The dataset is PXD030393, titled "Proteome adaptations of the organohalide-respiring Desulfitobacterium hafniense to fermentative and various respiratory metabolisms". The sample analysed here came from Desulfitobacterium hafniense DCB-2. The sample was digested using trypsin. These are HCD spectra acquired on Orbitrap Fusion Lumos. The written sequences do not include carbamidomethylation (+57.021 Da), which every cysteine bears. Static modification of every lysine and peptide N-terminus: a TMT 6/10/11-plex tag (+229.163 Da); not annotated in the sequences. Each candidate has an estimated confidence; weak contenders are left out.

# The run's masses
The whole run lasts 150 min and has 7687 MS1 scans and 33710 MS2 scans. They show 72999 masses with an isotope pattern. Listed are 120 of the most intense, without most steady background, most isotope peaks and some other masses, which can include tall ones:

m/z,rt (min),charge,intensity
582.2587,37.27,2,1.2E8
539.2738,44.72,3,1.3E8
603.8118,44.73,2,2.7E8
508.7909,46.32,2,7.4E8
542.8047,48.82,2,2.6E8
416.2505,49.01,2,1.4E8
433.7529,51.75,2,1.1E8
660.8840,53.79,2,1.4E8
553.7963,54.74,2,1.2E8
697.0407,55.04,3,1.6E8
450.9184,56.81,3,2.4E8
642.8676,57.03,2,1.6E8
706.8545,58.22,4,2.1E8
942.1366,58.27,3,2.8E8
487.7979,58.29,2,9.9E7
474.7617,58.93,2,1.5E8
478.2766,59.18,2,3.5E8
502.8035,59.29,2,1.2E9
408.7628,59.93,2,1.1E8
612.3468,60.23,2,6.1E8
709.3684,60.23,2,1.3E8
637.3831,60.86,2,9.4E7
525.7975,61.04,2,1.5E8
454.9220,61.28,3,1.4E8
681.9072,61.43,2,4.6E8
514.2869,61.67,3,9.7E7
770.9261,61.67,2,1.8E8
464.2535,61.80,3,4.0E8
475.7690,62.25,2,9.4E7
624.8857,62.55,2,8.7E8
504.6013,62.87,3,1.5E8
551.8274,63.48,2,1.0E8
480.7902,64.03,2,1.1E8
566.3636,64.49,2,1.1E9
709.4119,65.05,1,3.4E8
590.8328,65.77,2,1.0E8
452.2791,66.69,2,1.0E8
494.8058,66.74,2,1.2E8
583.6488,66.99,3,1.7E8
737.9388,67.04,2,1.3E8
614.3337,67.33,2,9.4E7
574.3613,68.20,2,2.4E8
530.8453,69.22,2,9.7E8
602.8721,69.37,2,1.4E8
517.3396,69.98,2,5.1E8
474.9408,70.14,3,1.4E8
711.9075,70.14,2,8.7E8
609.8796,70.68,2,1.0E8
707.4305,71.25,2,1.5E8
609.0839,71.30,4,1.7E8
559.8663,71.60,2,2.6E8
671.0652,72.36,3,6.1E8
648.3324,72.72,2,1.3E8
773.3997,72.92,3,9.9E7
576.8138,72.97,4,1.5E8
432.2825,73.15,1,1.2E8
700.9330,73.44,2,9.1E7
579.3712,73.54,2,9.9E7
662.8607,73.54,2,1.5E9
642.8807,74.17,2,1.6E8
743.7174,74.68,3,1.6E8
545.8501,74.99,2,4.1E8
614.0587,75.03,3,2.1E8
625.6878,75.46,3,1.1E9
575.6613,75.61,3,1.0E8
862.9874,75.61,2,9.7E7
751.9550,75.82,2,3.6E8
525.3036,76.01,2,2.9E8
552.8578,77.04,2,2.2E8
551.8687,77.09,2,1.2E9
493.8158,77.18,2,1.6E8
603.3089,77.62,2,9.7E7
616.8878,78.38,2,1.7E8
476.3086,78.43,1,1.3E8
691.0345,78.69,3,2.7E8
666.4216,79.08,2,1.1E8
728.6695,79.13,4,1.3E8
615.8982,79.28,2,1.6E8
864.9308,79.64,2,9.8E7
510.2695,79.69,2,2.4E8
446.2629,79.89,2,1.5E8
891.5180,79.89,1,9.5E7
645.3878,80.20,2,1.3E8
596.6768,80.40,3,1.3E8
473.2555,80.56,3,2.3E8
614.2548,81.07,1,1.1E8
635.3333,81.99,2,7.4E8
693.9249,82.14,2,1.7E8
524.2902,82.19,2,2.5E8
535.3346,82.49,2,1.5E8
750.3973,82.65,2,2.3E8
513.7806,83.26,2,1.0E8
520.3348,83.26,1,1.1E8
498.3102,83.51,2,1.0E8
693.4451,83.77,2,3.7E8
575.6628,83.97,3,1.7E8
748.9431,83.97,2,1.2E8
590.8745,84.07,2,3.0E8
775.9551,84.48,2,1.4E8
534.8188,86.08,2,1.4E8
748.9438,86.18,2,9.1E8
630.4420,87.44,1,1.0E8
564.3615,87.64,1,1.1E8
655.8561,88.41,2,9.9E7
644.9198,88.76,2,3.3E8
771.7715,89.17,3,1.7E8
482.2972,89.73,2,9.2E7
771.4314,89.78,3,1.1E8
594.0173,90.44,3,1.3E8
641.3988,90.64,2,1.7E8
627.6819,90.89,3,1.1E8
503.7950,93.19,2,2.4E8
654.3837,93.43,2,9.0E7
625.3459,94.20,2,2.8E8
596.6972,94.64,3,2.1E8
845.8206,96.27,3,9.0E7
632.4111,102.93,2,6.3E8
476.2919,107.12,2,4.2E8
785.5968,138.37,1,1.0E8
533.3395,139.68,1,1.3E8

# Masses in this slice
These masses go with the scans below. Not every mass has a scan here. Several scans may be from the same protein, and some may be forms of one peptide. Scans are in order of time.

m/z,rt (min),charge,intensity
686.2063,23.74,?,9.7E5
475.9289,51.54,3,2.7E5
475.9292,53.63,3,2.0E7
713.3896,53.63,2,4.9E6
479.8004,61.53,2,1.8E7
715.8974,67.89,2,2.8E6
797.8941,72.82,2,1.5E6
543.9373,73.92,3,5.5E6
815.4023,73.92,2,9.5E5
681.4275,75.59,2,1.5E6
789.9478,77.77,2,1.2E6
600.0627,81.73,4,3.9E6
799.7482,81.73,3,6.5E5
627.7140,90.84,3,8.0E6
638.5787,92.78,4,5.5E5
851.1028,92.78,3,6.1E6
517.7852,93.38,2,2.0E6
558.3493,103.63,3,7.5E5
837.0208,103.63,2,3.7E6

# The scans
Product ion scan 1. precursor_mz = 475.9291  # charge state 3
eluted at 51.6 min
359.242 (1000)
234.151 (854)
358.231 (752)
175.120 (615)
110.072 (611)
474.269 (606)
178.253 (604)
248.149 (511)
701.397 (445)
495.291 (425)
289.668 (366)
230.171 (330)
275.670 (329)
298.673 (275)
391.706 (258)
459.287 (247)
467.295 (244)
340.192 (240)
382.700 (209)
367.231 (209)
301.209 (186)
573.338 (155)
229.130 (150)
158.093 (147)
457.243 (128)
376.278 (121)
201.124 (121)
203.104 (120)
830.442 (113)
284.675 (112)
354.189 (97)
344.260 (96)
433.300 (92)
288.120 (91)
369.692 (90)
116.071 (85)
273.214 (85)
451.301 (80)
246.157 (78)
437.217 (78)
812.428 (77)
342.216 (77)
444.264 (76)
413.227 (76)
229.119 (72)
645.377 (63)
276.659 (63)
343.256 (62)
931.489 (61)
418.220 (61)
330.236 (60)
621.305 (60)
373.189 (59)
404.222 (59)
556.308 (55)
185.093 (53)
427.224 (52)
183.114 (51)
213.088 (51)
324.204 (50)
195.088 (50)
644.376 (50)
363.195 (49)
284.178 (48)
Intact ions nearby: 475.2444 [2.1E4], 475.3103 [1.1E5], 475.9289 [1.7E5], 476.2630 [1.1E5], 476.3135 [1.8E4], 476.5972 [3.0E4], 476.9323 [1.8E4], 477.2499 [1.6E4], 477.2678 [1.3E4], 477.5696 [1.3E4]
Interpreted peaks:
175.12 y(1)
246.16 y(2)
359.24 y(3)
474.27 y(4)
573.34 y(5)
644.38 y(6)
701.40 y(7)
830.44 y(8)
931.49 y(9)
301.21 b(1)
358.23 b(2)
495.29 b(3)
248.15 b(3)^2+
298.67 b(4)^2+
363.20 b(5)^2+
391.71 b(6)^2+
427.22 b(7)^2+
158.09 y(1)-17
229.13 y(2)-17
342.22 y(3)-17
457.24 y(4)-17
556.31 y(5)-17
812.43 y(8)-18
289.67 b(4)-18^2+
354.19 b(5)-18^2+
382.70 b(6)-18^2+
418.22 b(7)-18^2+
273.21 a(1)
330.24 a(2)
467.30 a(3)
195.09 int. GH
201.12 int. DL-28
229.12 int. DL
288.12 int. TEG
110.07 H immonium
230.17 tag ion
Call: AGHTEGAVDLAR
Est. probability: 0.99
Protein: Riboflavin biosynthesis protein RibBA (ribBA, B8FXB5)

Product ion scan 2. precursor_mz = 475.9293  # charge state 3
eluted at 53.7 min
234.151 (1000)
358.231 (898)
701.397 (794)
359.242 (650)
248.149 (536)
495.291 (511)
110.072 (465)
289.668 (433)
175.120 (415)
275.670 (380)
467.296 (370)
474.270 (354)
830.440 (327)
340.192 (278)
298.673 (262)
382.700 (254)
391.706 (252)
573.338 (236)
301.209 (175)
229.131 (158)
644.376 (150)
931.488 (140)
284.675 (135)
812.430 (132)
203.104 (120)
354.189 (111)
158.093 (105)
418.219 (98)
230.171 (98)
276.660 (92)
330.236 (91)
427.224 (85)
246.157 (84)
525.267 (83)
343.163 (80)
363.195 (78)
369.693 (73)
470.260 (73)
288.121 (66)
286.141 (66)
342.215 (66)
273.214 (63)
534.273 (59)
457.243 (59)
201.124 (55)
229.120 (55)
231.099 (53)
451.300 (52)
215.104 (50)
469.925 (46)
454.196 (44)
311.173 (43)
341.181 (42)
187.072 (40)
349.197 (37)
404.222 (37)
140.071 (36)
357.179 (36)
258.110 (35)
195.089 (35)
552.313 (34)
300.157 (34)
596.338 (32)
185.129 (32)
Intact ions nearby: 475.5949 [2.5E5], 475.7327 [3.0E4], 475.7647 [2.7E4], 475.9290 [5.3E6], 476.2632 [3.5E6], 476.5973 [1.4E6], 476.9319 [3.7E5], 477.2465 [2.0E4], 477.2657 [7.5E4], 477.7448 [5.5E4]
The same precursor as scan 1, but 2 min later. Shared peaks include that scan's y(2), y(3), y(4), y(5), y(6), y(7), y(8) and y(9).
Interpreted peaks:
175.12 y(1)
246.16 y(2)
359.24 y(3)
474.27 y(4)
573.34 y(5)
644.38 y(6)
701.40 y(7)
830.44 y(8)
931.49 y(9)
301.21 b(1)
358.23 b(2)
495.29 b(3)
248.15 b(3)^2+
596.34 b(4)
298.67 b(4)^2+
363.20 b(5)^2+
391.71 b(6)^2+
427.22 b(7)^2+
534.27 b(9)^2+
158.09 y(1)-17
229.13 y(2)-17
342.22 y(3)-17
457.24 y(4)-17
812.43 y(8)-18
289.67 b(4)-18^2+
354.19 b(5)-18^2+
382.70 b(6)-18^2+
418.22 b(7)-18^2+
525.27 b(9)-18^2+
273.21 a(1)
330.24 a(2)
467.30 a(3)
469.93 precursor-18^3+
185.13 int. LA
187.07 int. EG
195.09 int. GH
201.12 int. DL-28
203.10 int. TE-28
215.10 int. VD
229.12 int. DL
231.10 int. TE
258.11 int. EGA
286.14 int. AVD
288.12 int. TEG
300.16 int. DLA
343.16 int. GAVD
357.18 int. EGAV
110.07 H immonium
230.17 tag ion
470.26 precursor-18^3+ iso1
Call: AGHTEGAVDLAR
Est. probability: 0.99
Protein: Riboflavin biosynthesis protein RibBA (ribBA, B8FXB5)

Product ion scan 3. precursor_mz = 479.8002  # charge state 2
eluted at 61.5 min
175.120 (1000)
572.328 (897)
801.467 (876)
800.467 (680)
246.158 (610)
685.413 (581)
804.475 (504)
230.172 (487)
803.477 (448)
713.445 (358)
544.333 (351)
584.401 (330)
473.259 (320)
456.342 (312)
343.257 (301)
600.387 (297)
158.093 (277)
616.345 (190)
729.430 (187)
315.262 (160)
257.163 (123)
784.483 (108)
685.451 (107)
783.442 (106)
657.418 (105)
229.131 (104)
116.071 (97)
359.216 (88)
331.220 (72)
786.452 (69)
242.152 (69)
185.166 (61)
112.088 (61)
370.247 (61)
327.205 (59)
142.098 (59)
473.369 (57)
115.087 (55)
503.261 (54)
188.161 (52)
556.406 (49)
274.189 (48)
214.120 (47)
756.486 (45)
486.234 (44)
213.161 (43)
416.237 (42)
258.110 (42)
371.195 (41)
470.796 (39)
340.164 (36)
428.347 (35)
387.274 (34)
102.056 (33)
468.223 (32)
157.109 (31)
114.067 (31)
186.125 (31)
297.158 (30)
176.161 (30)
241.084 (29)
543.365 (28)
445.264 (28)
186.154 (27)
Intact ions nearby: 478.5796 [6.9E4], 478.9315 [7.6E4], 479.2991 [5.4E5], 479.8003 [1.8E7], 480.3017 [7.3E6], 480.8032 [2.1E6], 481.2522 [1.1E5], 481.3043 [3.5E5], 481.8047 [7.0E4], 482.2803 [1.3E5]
Interpreted peaks:
175.12 y(1)
274.19 y(2)
387.27 y(3)
543.37 y(5)
600.39 y(6)
359.22 b(1)
416.24 b(2)
473.26 b(3)
572.33 b(4)
685.41 b(5)
784.48 b(6)
157.11 y(1)-18
158.09 y(1)-17
257.16 y(2)-17
370.25 y(3)-17
331.22 a(1)
445.26 a(3)
544.33 a(4)
657.42 a(5)
756.49 a(6)
470.80 precursor-18^2+
214.12 int. GGV
327.21 int. GGVL
102.06 E immonium
112.09 R-17 immonium
230.17 tag ion
Call: EGGVLVR
Est. probability: 0.99
Protein: Riboflavin biosynthesis protein RibBA (ribBA, B8FXB5)

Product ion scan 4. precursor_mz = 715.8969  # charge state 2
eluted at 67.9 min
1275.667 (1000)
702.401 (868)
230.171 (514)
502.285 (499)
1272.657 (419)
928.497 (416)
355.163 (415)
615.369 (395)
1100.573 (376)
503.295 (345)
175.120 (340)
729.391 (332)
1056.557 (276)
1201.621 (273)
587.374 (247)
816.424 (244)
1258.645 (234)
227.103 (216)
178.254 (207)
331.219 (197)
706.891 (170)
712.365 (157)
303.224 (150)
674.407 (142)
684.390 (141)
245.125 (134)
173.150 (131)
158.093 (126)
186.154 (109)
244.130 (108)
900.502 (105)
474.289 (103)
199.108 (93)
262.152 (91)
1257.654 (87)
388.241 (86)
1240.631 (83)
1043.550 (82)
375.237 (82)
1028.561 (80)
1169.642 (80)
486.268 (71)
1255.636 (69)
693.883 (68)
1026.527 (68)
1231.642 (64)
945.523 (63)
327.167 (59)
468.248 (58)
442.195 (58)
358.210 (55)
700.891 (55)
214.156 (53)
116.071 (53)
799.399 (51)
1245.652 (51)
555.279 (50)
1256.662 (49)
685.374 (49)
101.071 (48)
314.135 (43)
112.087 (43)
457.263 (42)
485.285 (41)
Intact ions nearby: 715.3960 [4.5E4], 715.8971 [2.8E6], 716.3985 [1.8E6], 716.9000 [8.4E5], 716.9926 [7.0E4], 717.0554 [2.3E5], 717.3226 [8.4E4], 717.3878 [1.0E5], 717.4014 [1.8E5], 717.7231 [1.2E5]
Interpreted peaks:
175.12 y(1)
262.15 y(2)
375.24 y(3)
503.30 y(4)
729.39 y(6)
816.42 y(7)
1043.55 y(9)
1100.57 y(10)
331.22 b(1)
388.24 b(2)
502.29 b(3)
615.37 b(4)
702.40 b(5)
928.50 b(7)
1056.56 b(8)
1169.64 b(9)
1256.66 b(10)
158.09 y(1)-17
245.13 y(2)-17
358.21 y(3)-17
485.29 y(4)-18
486.27 y(4)-17
712.37 y(6)-17
799.40 y(7)-17
1026.53 y(9)-17
684.39 b(5)-18
685.37 b(5)-17
303.22 a(1)
474.29 a(3)
587.37 a(4)
674.41 a(5)
900.50 a(7)
1028.56 a(8)
706.89 precursor-18^2+
199.11 int. PE-28
227.10 int. PE
314.14 int. SPE
355.16 int. PEQ
442.20 int. SPEQ
468.25 int. PEQL
555.28 int. PEQLS
101.07 Q immonium
112.09 R-17 immonium
230.17 tag ion
Call: TGNLSPEQLSR
Est. probability: 0.99
Protein: Ferredoxin (Dhaf_2795, B8FXA0)

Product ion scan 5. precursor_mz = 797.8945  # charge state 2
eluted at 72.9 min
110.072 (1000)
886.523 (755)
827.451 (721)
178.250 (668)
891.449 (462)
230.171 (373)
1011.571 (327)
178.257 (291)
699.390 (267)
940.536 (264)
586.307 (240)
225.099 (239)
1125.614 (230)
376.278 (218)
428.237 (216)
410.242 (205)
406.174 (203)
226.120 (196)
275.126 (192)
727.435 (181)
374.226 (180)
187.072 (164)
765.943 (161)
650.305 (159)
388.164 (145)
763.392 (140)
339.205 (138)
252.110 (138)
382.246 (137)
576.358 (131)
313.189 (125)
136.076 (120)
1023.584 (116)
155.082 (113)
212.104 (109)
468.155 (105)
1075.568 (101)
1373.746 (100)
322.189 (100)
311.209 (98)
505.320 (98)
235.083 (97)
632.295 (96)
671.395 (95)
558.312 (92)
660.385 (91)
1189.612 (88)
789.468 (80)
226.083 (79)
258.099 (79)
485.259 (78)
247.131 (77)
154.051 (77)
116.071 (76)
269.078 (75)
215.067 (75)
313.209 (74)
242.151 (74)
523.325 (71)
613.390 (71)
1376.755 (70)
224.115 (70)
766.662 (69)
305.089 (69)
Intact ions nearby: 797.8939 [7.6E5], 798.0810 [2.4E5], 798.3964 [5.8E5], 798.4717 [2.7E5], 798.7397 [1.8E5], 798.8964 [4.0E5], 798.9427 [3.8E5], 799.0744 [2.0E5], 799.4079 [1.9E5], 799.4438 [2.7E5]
Interpreted peaks:
406.17 y(3)
650.31 b(4)
763.39 b(5)
891.45 b(6)
1075.57 b(8)
1189.61 b(9)
388.16 y(3)-18
428.24 b(2)-64
485.26 b(3)-64
586.31 b(4)-64
632.30 b(4)-18
699.39 b(5)-64
827.45 b(6)-64
940.54 b(7)-64
1011.57 b(8)-64
1125.61 b(9)-64
313.19 int. QIA
110.07 H immonium
136.08 Y immonium
230.17 tag ion
Call: M(ox)DGTLQIANHSY
Est. probability: 0.65
Protein: Probable cell division protein WhiA (whiA, B8FXW4), if the peptide is right

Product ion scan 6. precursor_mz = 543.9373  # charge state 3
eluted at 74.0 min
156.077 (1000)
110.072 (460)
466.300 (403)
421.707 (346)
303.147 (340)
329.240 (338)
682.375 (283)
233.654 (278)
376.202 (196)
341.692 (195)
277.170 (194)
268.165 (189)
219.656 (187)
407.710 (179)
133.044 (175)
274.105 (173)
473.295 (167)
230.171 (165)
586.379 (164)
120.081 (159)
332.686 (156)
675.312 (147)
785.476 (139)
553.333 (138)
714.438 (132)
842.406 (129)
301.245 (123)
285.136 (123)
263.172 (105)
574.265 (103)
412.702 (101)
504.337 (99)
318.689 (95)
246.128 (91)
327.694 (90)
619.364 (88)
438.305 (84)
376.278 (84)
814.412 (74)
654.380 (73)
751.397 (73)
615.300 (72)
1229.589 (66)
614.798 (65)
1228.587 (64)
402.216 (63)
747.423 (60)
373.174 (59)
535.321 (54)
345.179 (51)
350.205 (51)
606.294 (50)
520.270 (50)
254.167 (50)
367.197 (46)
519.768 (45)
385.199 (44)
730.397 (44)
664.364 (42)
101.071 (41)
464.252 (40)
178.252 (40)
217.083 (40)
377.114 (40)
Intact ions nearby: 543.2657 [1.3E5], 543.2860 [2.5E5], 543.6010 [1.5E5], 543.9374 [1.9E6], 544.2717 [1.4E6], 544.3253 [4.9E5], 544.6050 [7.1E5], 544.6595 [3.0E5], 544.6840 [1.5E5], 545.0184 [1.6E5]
Interpreted peaks:
156.08 y(1)
303.15 y(2)
402.22 y(3)
574.27 y(5)
675.31 y(6)
329.24 b(1)
466.30 b(2)
233.65 b(2)^2+
553.33 b(3)
277.17 b(3)^2+
682.38 b(4)
341.69 b(4)^2+
842.41 b(5)
421.71 b(5)^2+
1228.59 b(9)
614.80 b(9)^2+
285.14 y(2)-18
535.32 b(3)-18
268.17 b(3)-18^2+
664.36 b(4)-18
332.69 b(4)-18^2+
412.70 b(5)-18^2+
519.77 b(7)-18^2+
301.25 a(1)
438.31 a(2)
654.38 a(4)
814.41 a(5)
217.08 int. SE
274.11 int. TGD
373.17 int. TGDV
377.11 int. SEC
110.07 H immonium
120.08 F immonium
133.04 C(cam) immonium
230.17 tag ion
520.27 b(7)-18^2+ iso1
615.30 b(9)^2+ iso1
1229.59 b(9) iso1
Call: VHSECLTGDVFH
Est. probability: 0.99
Protein: Riboflavin biosynthesis protein RibBA (ribBA, B8FXB5)

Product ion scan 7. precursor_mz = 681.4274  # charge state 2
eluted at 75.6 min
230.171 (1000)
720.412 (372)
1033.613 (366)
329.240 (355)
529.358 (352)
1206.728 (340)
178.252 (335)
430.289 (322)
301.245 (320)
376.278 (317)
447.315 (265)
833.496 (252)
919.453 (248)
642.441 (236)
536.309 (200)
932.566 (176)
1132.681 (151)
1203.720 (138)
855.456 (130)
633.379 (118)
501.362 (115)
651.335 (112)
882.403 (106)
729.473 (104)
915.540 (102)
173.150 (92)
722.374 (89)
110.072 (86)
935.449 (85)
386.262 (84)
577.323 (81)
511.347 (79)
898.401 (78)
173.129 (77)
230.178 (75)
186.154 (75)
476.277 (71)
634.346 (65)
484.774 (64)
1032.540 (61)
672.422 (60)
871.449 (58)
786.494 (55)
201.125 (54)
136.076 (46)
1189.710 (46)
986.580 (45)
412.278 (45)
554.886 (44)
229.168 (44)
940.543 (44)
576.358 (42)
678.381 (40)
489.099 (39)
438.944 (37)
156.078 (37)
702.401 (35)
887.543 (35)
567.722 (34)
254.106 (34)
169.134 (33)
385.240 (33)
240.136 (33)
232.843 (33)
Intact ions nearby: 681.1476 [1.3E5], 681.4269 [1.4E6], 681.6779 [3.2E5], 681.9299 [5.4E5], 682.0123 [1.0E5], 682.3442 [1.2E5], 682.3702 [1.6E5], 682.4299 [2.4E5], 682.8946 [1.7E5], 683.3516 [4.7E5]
Interpreted peaks:
376.28 y(1)
447.32 y(2)
576.36 y(3)
633.38 y(4)
720.41 y(5)
833.50 y(6)
932.57 y(7)
1033.61 y(8)
329.24 b(1)
430.29 b(2)
529.36 b(3)
642.44 b(4)
729.47 b(5)
786.49 b(6)
915.54 b(7)
986.58 b(8)
702.40 y(5)-18
412.28 b(2)-18
511.35 b(3)-18
301.25 a(1)
501.36 a(3)
887.54 a(7)
672.42 precursor-18^2+
173.13 int. TV-28
201.13 int. TV
230.17 tag ion
Call: VTVISGEAK
Est. probability: 0.99
Protein: Ferredoxin (Dhaf_2795, B8FXA0)

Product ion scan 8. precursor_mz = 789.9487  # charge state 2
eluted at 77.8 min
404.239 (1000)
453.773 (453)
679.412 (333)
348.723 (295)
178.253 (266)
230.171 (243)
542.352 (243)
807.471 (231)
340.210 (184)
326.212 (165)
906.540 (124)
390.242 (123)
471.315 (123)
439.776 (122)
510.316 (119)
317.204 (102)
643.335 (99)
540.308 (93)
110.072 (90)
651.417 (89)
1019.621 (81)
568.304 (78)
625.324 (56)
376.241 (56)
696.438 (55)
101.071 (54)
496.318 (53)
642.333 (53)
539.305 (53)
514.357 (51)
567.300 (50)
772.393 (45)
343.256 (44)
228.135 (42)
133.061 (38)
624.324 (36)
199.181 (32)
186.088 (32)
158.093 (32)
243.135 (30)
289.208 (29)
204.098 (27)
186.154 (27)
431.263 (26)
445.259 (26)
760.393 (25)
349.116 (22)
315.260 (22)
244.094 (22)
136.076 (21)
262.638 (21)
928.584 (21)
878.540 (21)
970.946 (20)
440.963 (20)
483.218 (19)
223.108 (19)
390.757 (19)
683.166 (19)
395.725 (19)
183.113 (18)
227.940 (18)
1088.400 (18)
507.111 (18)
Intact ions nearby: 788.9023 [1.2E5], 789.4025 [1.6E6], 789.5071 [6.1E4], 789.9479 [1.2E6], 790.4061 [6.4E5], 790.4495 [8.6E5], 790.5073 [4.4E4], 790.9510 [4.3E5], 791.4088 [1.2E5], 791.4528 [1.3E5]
Interpreted peaks:
133.06 y(1)
204.10 y(2)
343.26 b(1)
471.32 b(2)
542.35 b(3)
679.41 b(4)
807.47 b(5)
906.54 b(6)
453.77 b(6)^2+
1019.62 b(7)
510.32 b(7)^2+
186.09 y(2)-18
445.26 b(6)-17^2+
315.26 a(1)
514.36 a(3)
651.42 a(4)
878.54 a(6)
101.07 Q immonium
110.07 H immonium
230.17 tag ion
Call: LQAHQVLLENAN
Est. probability: 0.99
Protein: Ferredoxin (Dhaf_2795, B8FXA0)

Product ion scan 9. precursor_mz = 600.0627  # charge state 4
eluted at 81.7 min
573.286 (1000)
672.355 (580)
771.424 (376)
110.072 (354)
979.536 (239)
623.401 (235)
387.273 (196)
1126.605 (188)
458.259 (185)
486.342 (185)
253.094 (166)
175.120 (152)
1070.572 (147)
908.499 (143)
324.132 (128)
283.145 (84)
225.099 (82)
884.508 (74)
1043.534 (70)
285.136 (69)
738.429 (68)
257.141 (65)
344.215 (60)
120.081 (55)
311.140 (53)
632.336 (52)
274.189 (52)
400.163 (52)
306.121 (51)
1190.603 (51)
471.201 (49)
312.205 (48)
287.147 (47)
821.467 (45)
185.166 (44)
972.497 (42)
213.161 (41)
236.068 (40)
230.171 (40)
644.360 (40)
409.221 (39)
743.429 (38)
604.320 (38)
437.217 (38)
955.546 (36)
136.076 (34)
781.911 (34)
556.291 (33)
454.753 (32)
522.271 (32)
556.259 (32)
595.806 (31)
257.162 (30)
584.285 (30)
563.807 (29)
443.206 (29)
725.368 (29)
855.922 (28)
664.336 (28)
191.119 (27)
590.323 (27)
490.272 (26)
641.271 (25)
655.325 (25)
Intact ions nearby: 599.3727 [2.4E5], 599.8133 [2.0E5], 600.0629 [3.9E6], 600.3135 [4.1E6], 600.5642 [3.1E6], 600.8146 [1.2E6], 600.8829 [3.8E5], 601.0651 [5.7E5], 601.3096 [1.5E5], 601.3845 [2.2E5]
Interpreted peaks:
175.12 y(1)
274.19 y(2)
387.27 y(3)
486.34 y(4)
623.40 y(5)
312.21 y(5)^2+
738.43 y(6)
972.50 y(8)
1043.53 y(9)
522.27 y(9)^2+
1190.60 y(10)
595.81 y(10)^2+
664.34 y(11)^2+
344.22 b(1)
458.26 b(2)
573.29 b(3)
672.36 b(4)
771.42 b(5)
884.51 b(6)
955.55 b(7)
1070.57 b(8)
604.32 b(9)^2+
257.16 y(2)-17
821.47 y(7)-64
908.50 y(8)-64
979.54 y(9)-64
490.27 y(9)-64^2+
1126.61 y(10)-64
563.81 y(10)-64^2+
632.34 y(11)-64^2+
556.26 b(3)-17
655.33 b(4)-17
644.36 a(4)
743.43 a(5)
185.17 int. VL-28
213.16 int. VL
225.10 int. DH-28
253.09 int. DH
257.14 int. HF-28
285.14 int. HF
324.13 int. ADH
400.16 int. DHF
437.22 int. LADH
443.21 int. HFAS
471.20 int. ADHF
110.07 H immonium
120.08 F immonium
230.17 tag ion
Call: NNDVVLADHFASM(ox)DHVLVR
Est. probability: 0.99
Protein: FHA domain containing protein (Dhaf_3848, B8FS76)

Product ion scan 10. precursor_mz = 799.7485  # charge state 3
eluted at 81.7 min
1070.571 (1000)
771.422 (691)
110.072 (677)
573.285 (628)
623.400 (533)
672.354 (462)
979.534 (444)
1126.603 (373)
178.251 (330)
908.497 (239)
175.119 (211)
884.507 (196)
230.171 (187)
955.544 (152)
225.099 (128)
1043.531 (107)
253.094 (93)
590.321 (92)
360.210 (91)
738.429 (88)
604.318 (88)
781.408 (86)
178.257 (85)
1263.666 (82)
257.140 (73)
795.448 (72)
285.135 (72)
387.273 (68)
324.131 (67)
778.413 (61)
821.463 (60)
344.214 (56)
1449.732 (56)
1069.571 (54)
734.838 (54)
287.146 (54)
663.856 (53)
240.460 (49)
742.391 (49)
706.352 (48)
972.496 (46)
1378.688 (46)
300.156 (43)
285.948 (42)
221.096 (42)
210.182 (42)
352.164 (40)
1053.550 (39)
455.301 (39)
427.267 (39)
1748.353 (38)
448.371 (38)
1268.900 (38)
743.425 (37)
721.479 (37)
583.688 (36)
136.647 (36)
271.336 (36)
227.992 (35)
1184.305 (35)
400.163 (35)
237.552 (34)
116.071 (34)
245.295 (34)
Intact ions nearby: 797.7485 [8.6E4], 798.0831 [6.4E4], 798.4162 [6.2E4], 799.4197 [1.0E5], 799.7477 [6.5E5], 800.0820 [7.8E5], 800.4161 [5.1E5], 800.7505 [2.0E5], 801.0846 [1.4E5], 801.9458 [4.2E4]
The same neutral mass as scan 9, in a different charge state and at about the same time. The peaks in common include scan 9's b(8), b(9)^2+, y(1), y(3), y(5), y(6), y(8) and y(9).
Interpreted peaks:
175.12 y(1)
387.27 y(3)
623.40 y(5)
738.43 y(6)
972.50 y(8)
1043.53 y(9)
344.21 b(1)
573.29 b(3)
672.35 b(4)
771.42 b(5)
884.51 b(6)
955.54 b(7)
1070.57 b(8)
604.32 b(9)^2+
821.46 y(7)-64
908.50 y(8)-64
979.53 y(9)-64
1126.60 y(10)-64
1263.67 y(11)-64
1378.69 y(12)-64
1449.73 y(13)-64
1053.55 b(8)-17
743.43 a(5)
778.41 precursor-64^3+
225.10 int. DH-28
253.09 int. DH
257.14 int. HF-28
285.14 int. HF
300.16 int. LAD
324.13 int. ADH
352.16 int. DHV
400.16 int. DHF
110.07 H immonium
230.17 tag ion
Call: NNDVVLADHFASM(ox)DHVLVR
Est. probability: 0.99
Protein: FHA domain containing protein (Dhaf_3848, B8FS76)

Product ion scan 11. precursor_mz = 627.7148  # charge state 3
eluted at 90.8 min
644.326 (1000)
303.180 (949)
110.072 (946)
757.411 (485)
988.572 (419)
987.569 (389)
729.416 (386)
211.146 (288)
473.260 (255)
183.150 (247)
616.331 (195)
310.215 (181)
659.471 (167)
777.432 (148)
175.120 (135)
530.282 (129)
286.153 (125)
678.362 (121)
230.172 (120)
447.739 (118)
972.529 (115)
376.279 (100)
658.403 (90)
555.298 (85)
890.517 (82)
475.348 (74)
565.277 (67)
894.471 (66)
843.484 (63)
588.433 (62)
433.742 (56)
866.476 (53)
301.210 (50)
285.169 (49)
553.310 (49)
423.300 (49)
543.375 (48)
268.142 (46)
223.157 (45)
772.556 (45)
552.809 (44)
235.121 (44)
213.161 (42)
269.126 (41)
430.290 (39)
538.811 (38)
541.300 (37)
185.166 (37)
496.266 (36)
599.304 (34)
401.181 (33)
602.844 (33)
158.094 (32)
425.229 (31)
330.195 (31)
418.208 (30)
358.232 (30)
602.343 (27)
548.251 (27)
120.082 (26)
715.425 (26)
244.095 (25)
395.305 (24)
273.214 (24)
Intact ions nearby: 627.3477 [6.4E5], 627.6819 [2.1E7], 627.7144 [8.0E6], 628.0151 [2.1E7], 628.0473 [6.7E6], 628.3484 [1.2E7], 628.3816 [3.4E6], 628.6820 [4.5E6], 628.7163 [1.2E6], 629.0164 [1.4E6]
Interpreted peaks:
376.28 y(1)
475.35 y(2)
588.43 y(3)
659.47 y(4)
772.56 y(5)
430.29 b(2)
543.38 b(3)
658.40 b(4)
715.43 b(5)
843.48 b(6)
972.53 b(7)
555.30 b(8)^2+
110.07 H immonium
230.17 tag ion
Call: SLLDGQEHIALVK
Est. probability: 0.99
Protein: Riboflavin biosynthesis protein RibBA (ribBA, B8FXB5)

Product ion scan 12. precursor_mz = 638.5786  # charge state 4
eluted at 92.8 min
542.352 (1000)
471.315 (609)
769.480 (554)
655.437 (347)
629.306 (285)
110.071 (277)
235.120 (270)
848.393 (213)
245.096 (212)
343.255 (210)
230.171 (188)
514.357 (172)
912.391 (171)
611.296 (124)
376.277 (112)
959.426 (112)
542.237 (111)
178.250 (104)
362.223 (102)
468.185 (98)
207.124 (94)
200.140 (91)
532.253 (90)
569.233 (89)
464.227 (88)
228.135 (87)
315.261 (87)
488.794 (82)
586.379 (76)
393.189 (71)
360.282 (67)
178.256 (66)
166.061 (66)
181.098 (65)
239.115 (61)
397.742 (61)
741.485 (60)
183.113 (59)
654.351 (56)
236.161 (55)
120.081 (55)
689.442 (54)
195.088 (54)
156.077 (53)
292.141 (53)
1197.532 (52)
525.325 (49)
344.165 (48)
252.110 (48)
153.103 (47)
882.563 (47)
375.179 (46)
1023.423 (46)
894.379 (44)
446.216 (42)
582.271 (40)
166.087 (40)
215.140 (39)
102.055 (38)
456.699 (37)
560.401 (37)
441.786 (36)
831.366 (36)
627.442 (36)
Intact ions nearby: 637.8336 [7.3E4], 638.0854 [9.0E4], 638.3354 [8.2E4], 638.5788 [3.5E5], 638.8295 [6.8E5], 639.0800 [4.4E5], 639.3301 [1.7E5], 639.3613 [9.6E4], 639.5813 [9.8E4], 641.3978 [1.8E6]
Interpreted peaks:
166.09 y(1)
532.25 y(5)
629.31 y(6)
959.43 y(9)
1197.53 y(11)
343.26 b(1)
471.32 b(2)
542.35 b(3)
655.44 b(4)
769.48 b(5)
882.56 b(6)
611.30 y(6)-18
525.33 b(3)-17
315.26 a(1)
514.36 a(3)
627.44 a(4)
741.49 a(5)
195.09 int. HG
200.14 int. LN-28
207.12 int. PH-28
228.14 int. LN
235.12 int. PH
239.12 int. TH
245.10 int. PM(ox)
252.11 int. HN
292.14 int. PHG
344.17 int. PM(ox)V
393.19 int. PHGT
464.23 int. PHGTA
468.19 int. HNTD
582.27 int. PM(ox)VTH
102.06 E immonium
110.07 H immonium
120.08 F immonium
230.17 tag ion
Call: IQALNLEPM(ox)VTHNTDPHGTAF
Est. probability: 0.90
Other contenders: IQALNLEP(ox)MVTHNTDPHGTAF (0.10)
Protein: Riboflavin biosynthesis protein RibBA (ribBA, B8FXB5)

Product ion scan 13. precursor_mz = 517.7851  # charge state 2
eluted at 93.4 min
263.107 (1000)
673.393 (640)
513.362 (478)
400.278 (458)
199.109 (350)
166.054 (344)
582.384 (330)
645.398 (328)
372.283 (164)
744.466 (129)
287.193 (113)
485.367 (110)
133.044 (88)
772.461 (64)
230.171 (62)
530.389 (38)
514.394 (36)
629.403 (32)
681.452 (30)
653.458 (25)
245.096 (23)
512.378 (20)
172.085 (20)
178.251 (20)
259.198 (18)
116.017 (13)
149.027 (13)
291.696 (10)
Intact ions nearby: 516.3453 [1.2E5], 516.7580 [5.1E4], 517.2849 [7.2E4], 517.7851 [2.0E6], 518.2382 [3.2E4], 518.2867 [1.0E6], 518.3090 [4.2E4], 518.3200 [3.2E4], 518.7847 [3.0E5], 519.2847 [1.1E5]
Interpreted peaks:
166.05 y(1)
263.11 y(2)
287.19 b(1)
400.28 b(2)
513.36 b(3)
673.39 b(4)
772.46 b(5)
199.11 y(2)-64
245.10 y(2)-18
259.20 a(1)
372.28 a(2)
485.37 a(3)
645.40 a(4)
744.47 a(5)
133.04 C(cam) immonium
230.17 tag ion
Call: GLICVPM(ox)
Est. probability: 0.99
Protein: Riboflavin biosynthesis protein RibBA (ribBA, B8FXB5)

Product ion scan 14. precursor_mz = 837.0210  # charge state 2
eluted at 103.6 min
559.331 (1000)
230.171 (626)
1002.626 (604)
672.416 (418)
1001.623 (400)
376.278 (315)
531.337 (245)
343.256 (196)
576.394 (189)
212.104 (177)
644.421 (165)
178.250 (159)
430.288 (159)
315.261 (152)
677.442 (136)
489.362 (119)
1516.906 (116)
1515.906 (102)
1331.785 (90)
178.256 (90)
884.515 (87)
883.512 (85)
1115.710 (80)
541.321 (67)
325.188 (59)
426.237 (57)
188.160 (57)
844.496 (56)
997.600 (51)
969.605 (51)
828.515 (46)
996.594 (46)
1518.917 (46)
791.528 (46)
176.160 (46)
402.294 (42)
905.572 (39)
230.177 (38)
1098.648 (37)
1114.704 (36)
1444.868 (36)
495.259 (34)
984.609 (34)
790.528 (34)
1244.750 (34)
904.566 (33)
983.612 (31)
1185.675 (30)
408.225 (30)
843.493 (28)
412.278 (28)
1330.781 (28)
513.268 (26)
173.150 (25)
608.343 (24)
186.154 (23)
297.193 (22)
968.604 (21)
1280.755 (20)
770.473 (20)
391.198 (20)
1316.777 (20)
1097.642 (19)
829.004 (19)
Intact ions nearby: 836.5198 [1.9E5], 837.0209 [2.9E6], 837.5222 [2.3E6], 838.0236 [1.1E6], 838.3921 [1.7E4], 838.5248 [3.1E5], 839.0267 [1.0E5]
Interpreted peaks:
376.28 y(1)
489.36 y(2)
576.39 y(3)
677.44 y(4)
790.53 y(5)
904.57 y(6)
1001.62 y(7)
1114.70 y(8)
1330.78 y(10)
343.26 b(1)
430.29 b(2)
559.33 b(3)
672.42 b(4)
883.51 b(6)
996.59 b(7)
1097.64 b(8)
983.61 y(7)-18
412.28 b(2)-18
541.32 b(3)-18
315.26 a(1)
402.29 a(2)
531.34 a(3)
644.42 a(4)
968.60 a(7)
212.10 int. PN
325.19 int. IPN
426.24 int. PNIT
513.27 int. PNITS
230.17 tag ion
884.52 b(6) iso1
984.61 y(7)-18 iso1
997.60 b(7) iso1
Call: LSEIPNITSIK
Est. probability: 0.99
Protein: 4-hydroxy-tetrahydrodipicolinate synthase (dapA, B8FQY8)

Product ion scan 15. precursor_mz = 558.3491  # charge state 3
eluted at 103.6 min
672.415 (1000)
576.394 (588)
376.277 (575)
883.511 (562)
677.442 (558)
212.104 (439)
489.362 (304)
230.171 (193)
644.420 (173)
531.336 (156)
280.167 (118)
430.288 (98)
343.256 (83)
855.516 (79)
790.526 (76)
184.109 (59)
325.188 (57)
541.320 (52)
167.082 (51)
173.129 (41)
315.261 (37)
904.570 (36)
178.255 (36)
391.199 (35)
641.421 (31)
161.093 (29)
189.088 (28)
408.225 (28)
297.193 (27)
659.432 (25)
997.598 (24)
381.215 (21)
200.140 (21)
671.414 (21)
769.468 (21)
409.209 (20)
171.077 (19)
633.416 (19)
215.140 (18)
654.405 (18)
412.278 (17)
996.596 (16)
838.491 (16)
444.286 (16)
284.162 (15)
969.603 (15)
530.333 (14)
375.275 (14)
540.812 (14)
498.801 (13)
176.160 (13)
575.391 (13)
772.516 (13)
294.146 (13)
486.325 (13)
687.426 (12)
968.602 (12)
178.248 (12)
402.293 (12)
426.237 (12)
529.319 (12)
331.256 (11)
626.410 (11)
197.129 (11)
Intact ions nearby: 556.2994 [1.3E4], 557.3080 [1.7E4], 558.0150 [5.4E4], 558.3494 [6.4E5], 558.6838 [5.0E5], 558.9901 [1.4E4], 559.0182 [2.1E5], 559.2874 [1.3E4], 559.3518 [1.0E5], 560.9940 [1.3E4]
The same neutral mass as scan 14, at another charge and at about the same time. Recurring here: scan 14's b(6), b(7), y(1), y(2), y(3), y(4), y(5) and y(6).
Interpreted peaks:
376.28 y(1)
489.36 y(2)
576.39 y(3)
677.44 y(4)
790.53 y(5)
904.57 y(6)
343.26 b(1)
430.29 b(2)
672.42 b(4)
769.47 b(5)
883.51 b(6)
996.60 b(7)
659.43 y(4)-18
772.52 y(5)-18
412.28 b(2)-18
541.32 b(3)-18
654.41 b(4)-18
315.26 a(1)
402.29 a(2)
531.34 a(3)
644.42 a(4)
855.52 a(6)
968.60 a(7)
161.09 int. TS-28
171.08 int. TS-18
184.11 int. PN-28
189.09 int. TS
197.13 int. IT-18
212.10 int. PN
215.14 int. IT
325.19 int. IPN
426.24 int. PNIT
230.17 tag ion
969.60 a(7) iso1
Call: LSEIPNITSIK
Est. probability: 0.99
Protein: 4-hydroxy-tetrahydrodipicolinate synthase (dapA, B8FQY8)

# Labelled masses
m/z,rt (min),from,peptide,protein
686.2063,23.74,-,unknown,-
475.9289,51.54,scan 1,AGHTEGAVDLAR,ribBA
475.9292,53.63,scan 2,AGHTEGAVDLAR,ribBA
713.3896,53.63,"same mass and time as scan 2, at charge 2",AGHTEGAVDLAR,ribBA
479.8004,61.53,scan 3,EGGVLVR,ribBA
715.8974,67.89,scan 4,TGNLSPEQLSR,Ferredoxin (B8FXA0)
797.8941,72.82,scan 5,M(ox)DGTLQIANHSY (uncertain),"whiA, if the peptide is right"
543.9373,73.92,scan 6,VHSECLTGDVFH,ribBA
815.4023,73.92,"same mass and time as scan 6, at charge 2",VHSECLTGDVFH,ribBA
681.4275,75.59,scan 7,VTVISGEAK,Ferredoxin (B8FXA0)
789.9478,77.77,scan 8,LQAHQVLLENAN,Ferredoxin (B8FXA0)
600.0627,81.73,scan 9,NNDVVLADHFASM(ox)DHVLVR,FHA domain containing protein (B8FS76)
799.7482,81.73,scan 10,NNDVVLADHFASM(ox)DHVLVR,FHA domain containing protein (B8FS76)
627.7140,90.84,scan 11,SLLDGQEHIALVK,ribBA
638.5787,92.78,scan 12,IQALNLEPM(ox)VTHNTDPHGTAF (site uncertain),ribBA
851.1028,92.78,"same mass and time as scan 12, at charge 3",IQALNLEPM(ox)VTHNTDPHGTAF (site uncertain),ribBA
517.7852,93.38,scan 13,GLICVPM(ox),ribBA
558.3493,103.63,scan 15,LSEIPNITSIK,dapA
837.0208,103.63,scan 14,LSEIPNITSIK,dapA

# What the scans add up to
- Scans 1, 2, 3, 6, 11, 12 and 13: 6 peptides of Riboflavin biosynthesis protein RibBA (ribBA, B8FXB5). These scans cover residues 56-62, 67-87, 135-153, 229-241 and 254-265 of its 402 residues.
- Scans 4, 7 and 8: 3 peptides of Ferredoxin (Dhaf_2795, B8FXA0). These scans cover residues 49-57, 61-71 and 95-106 of its 638 residues.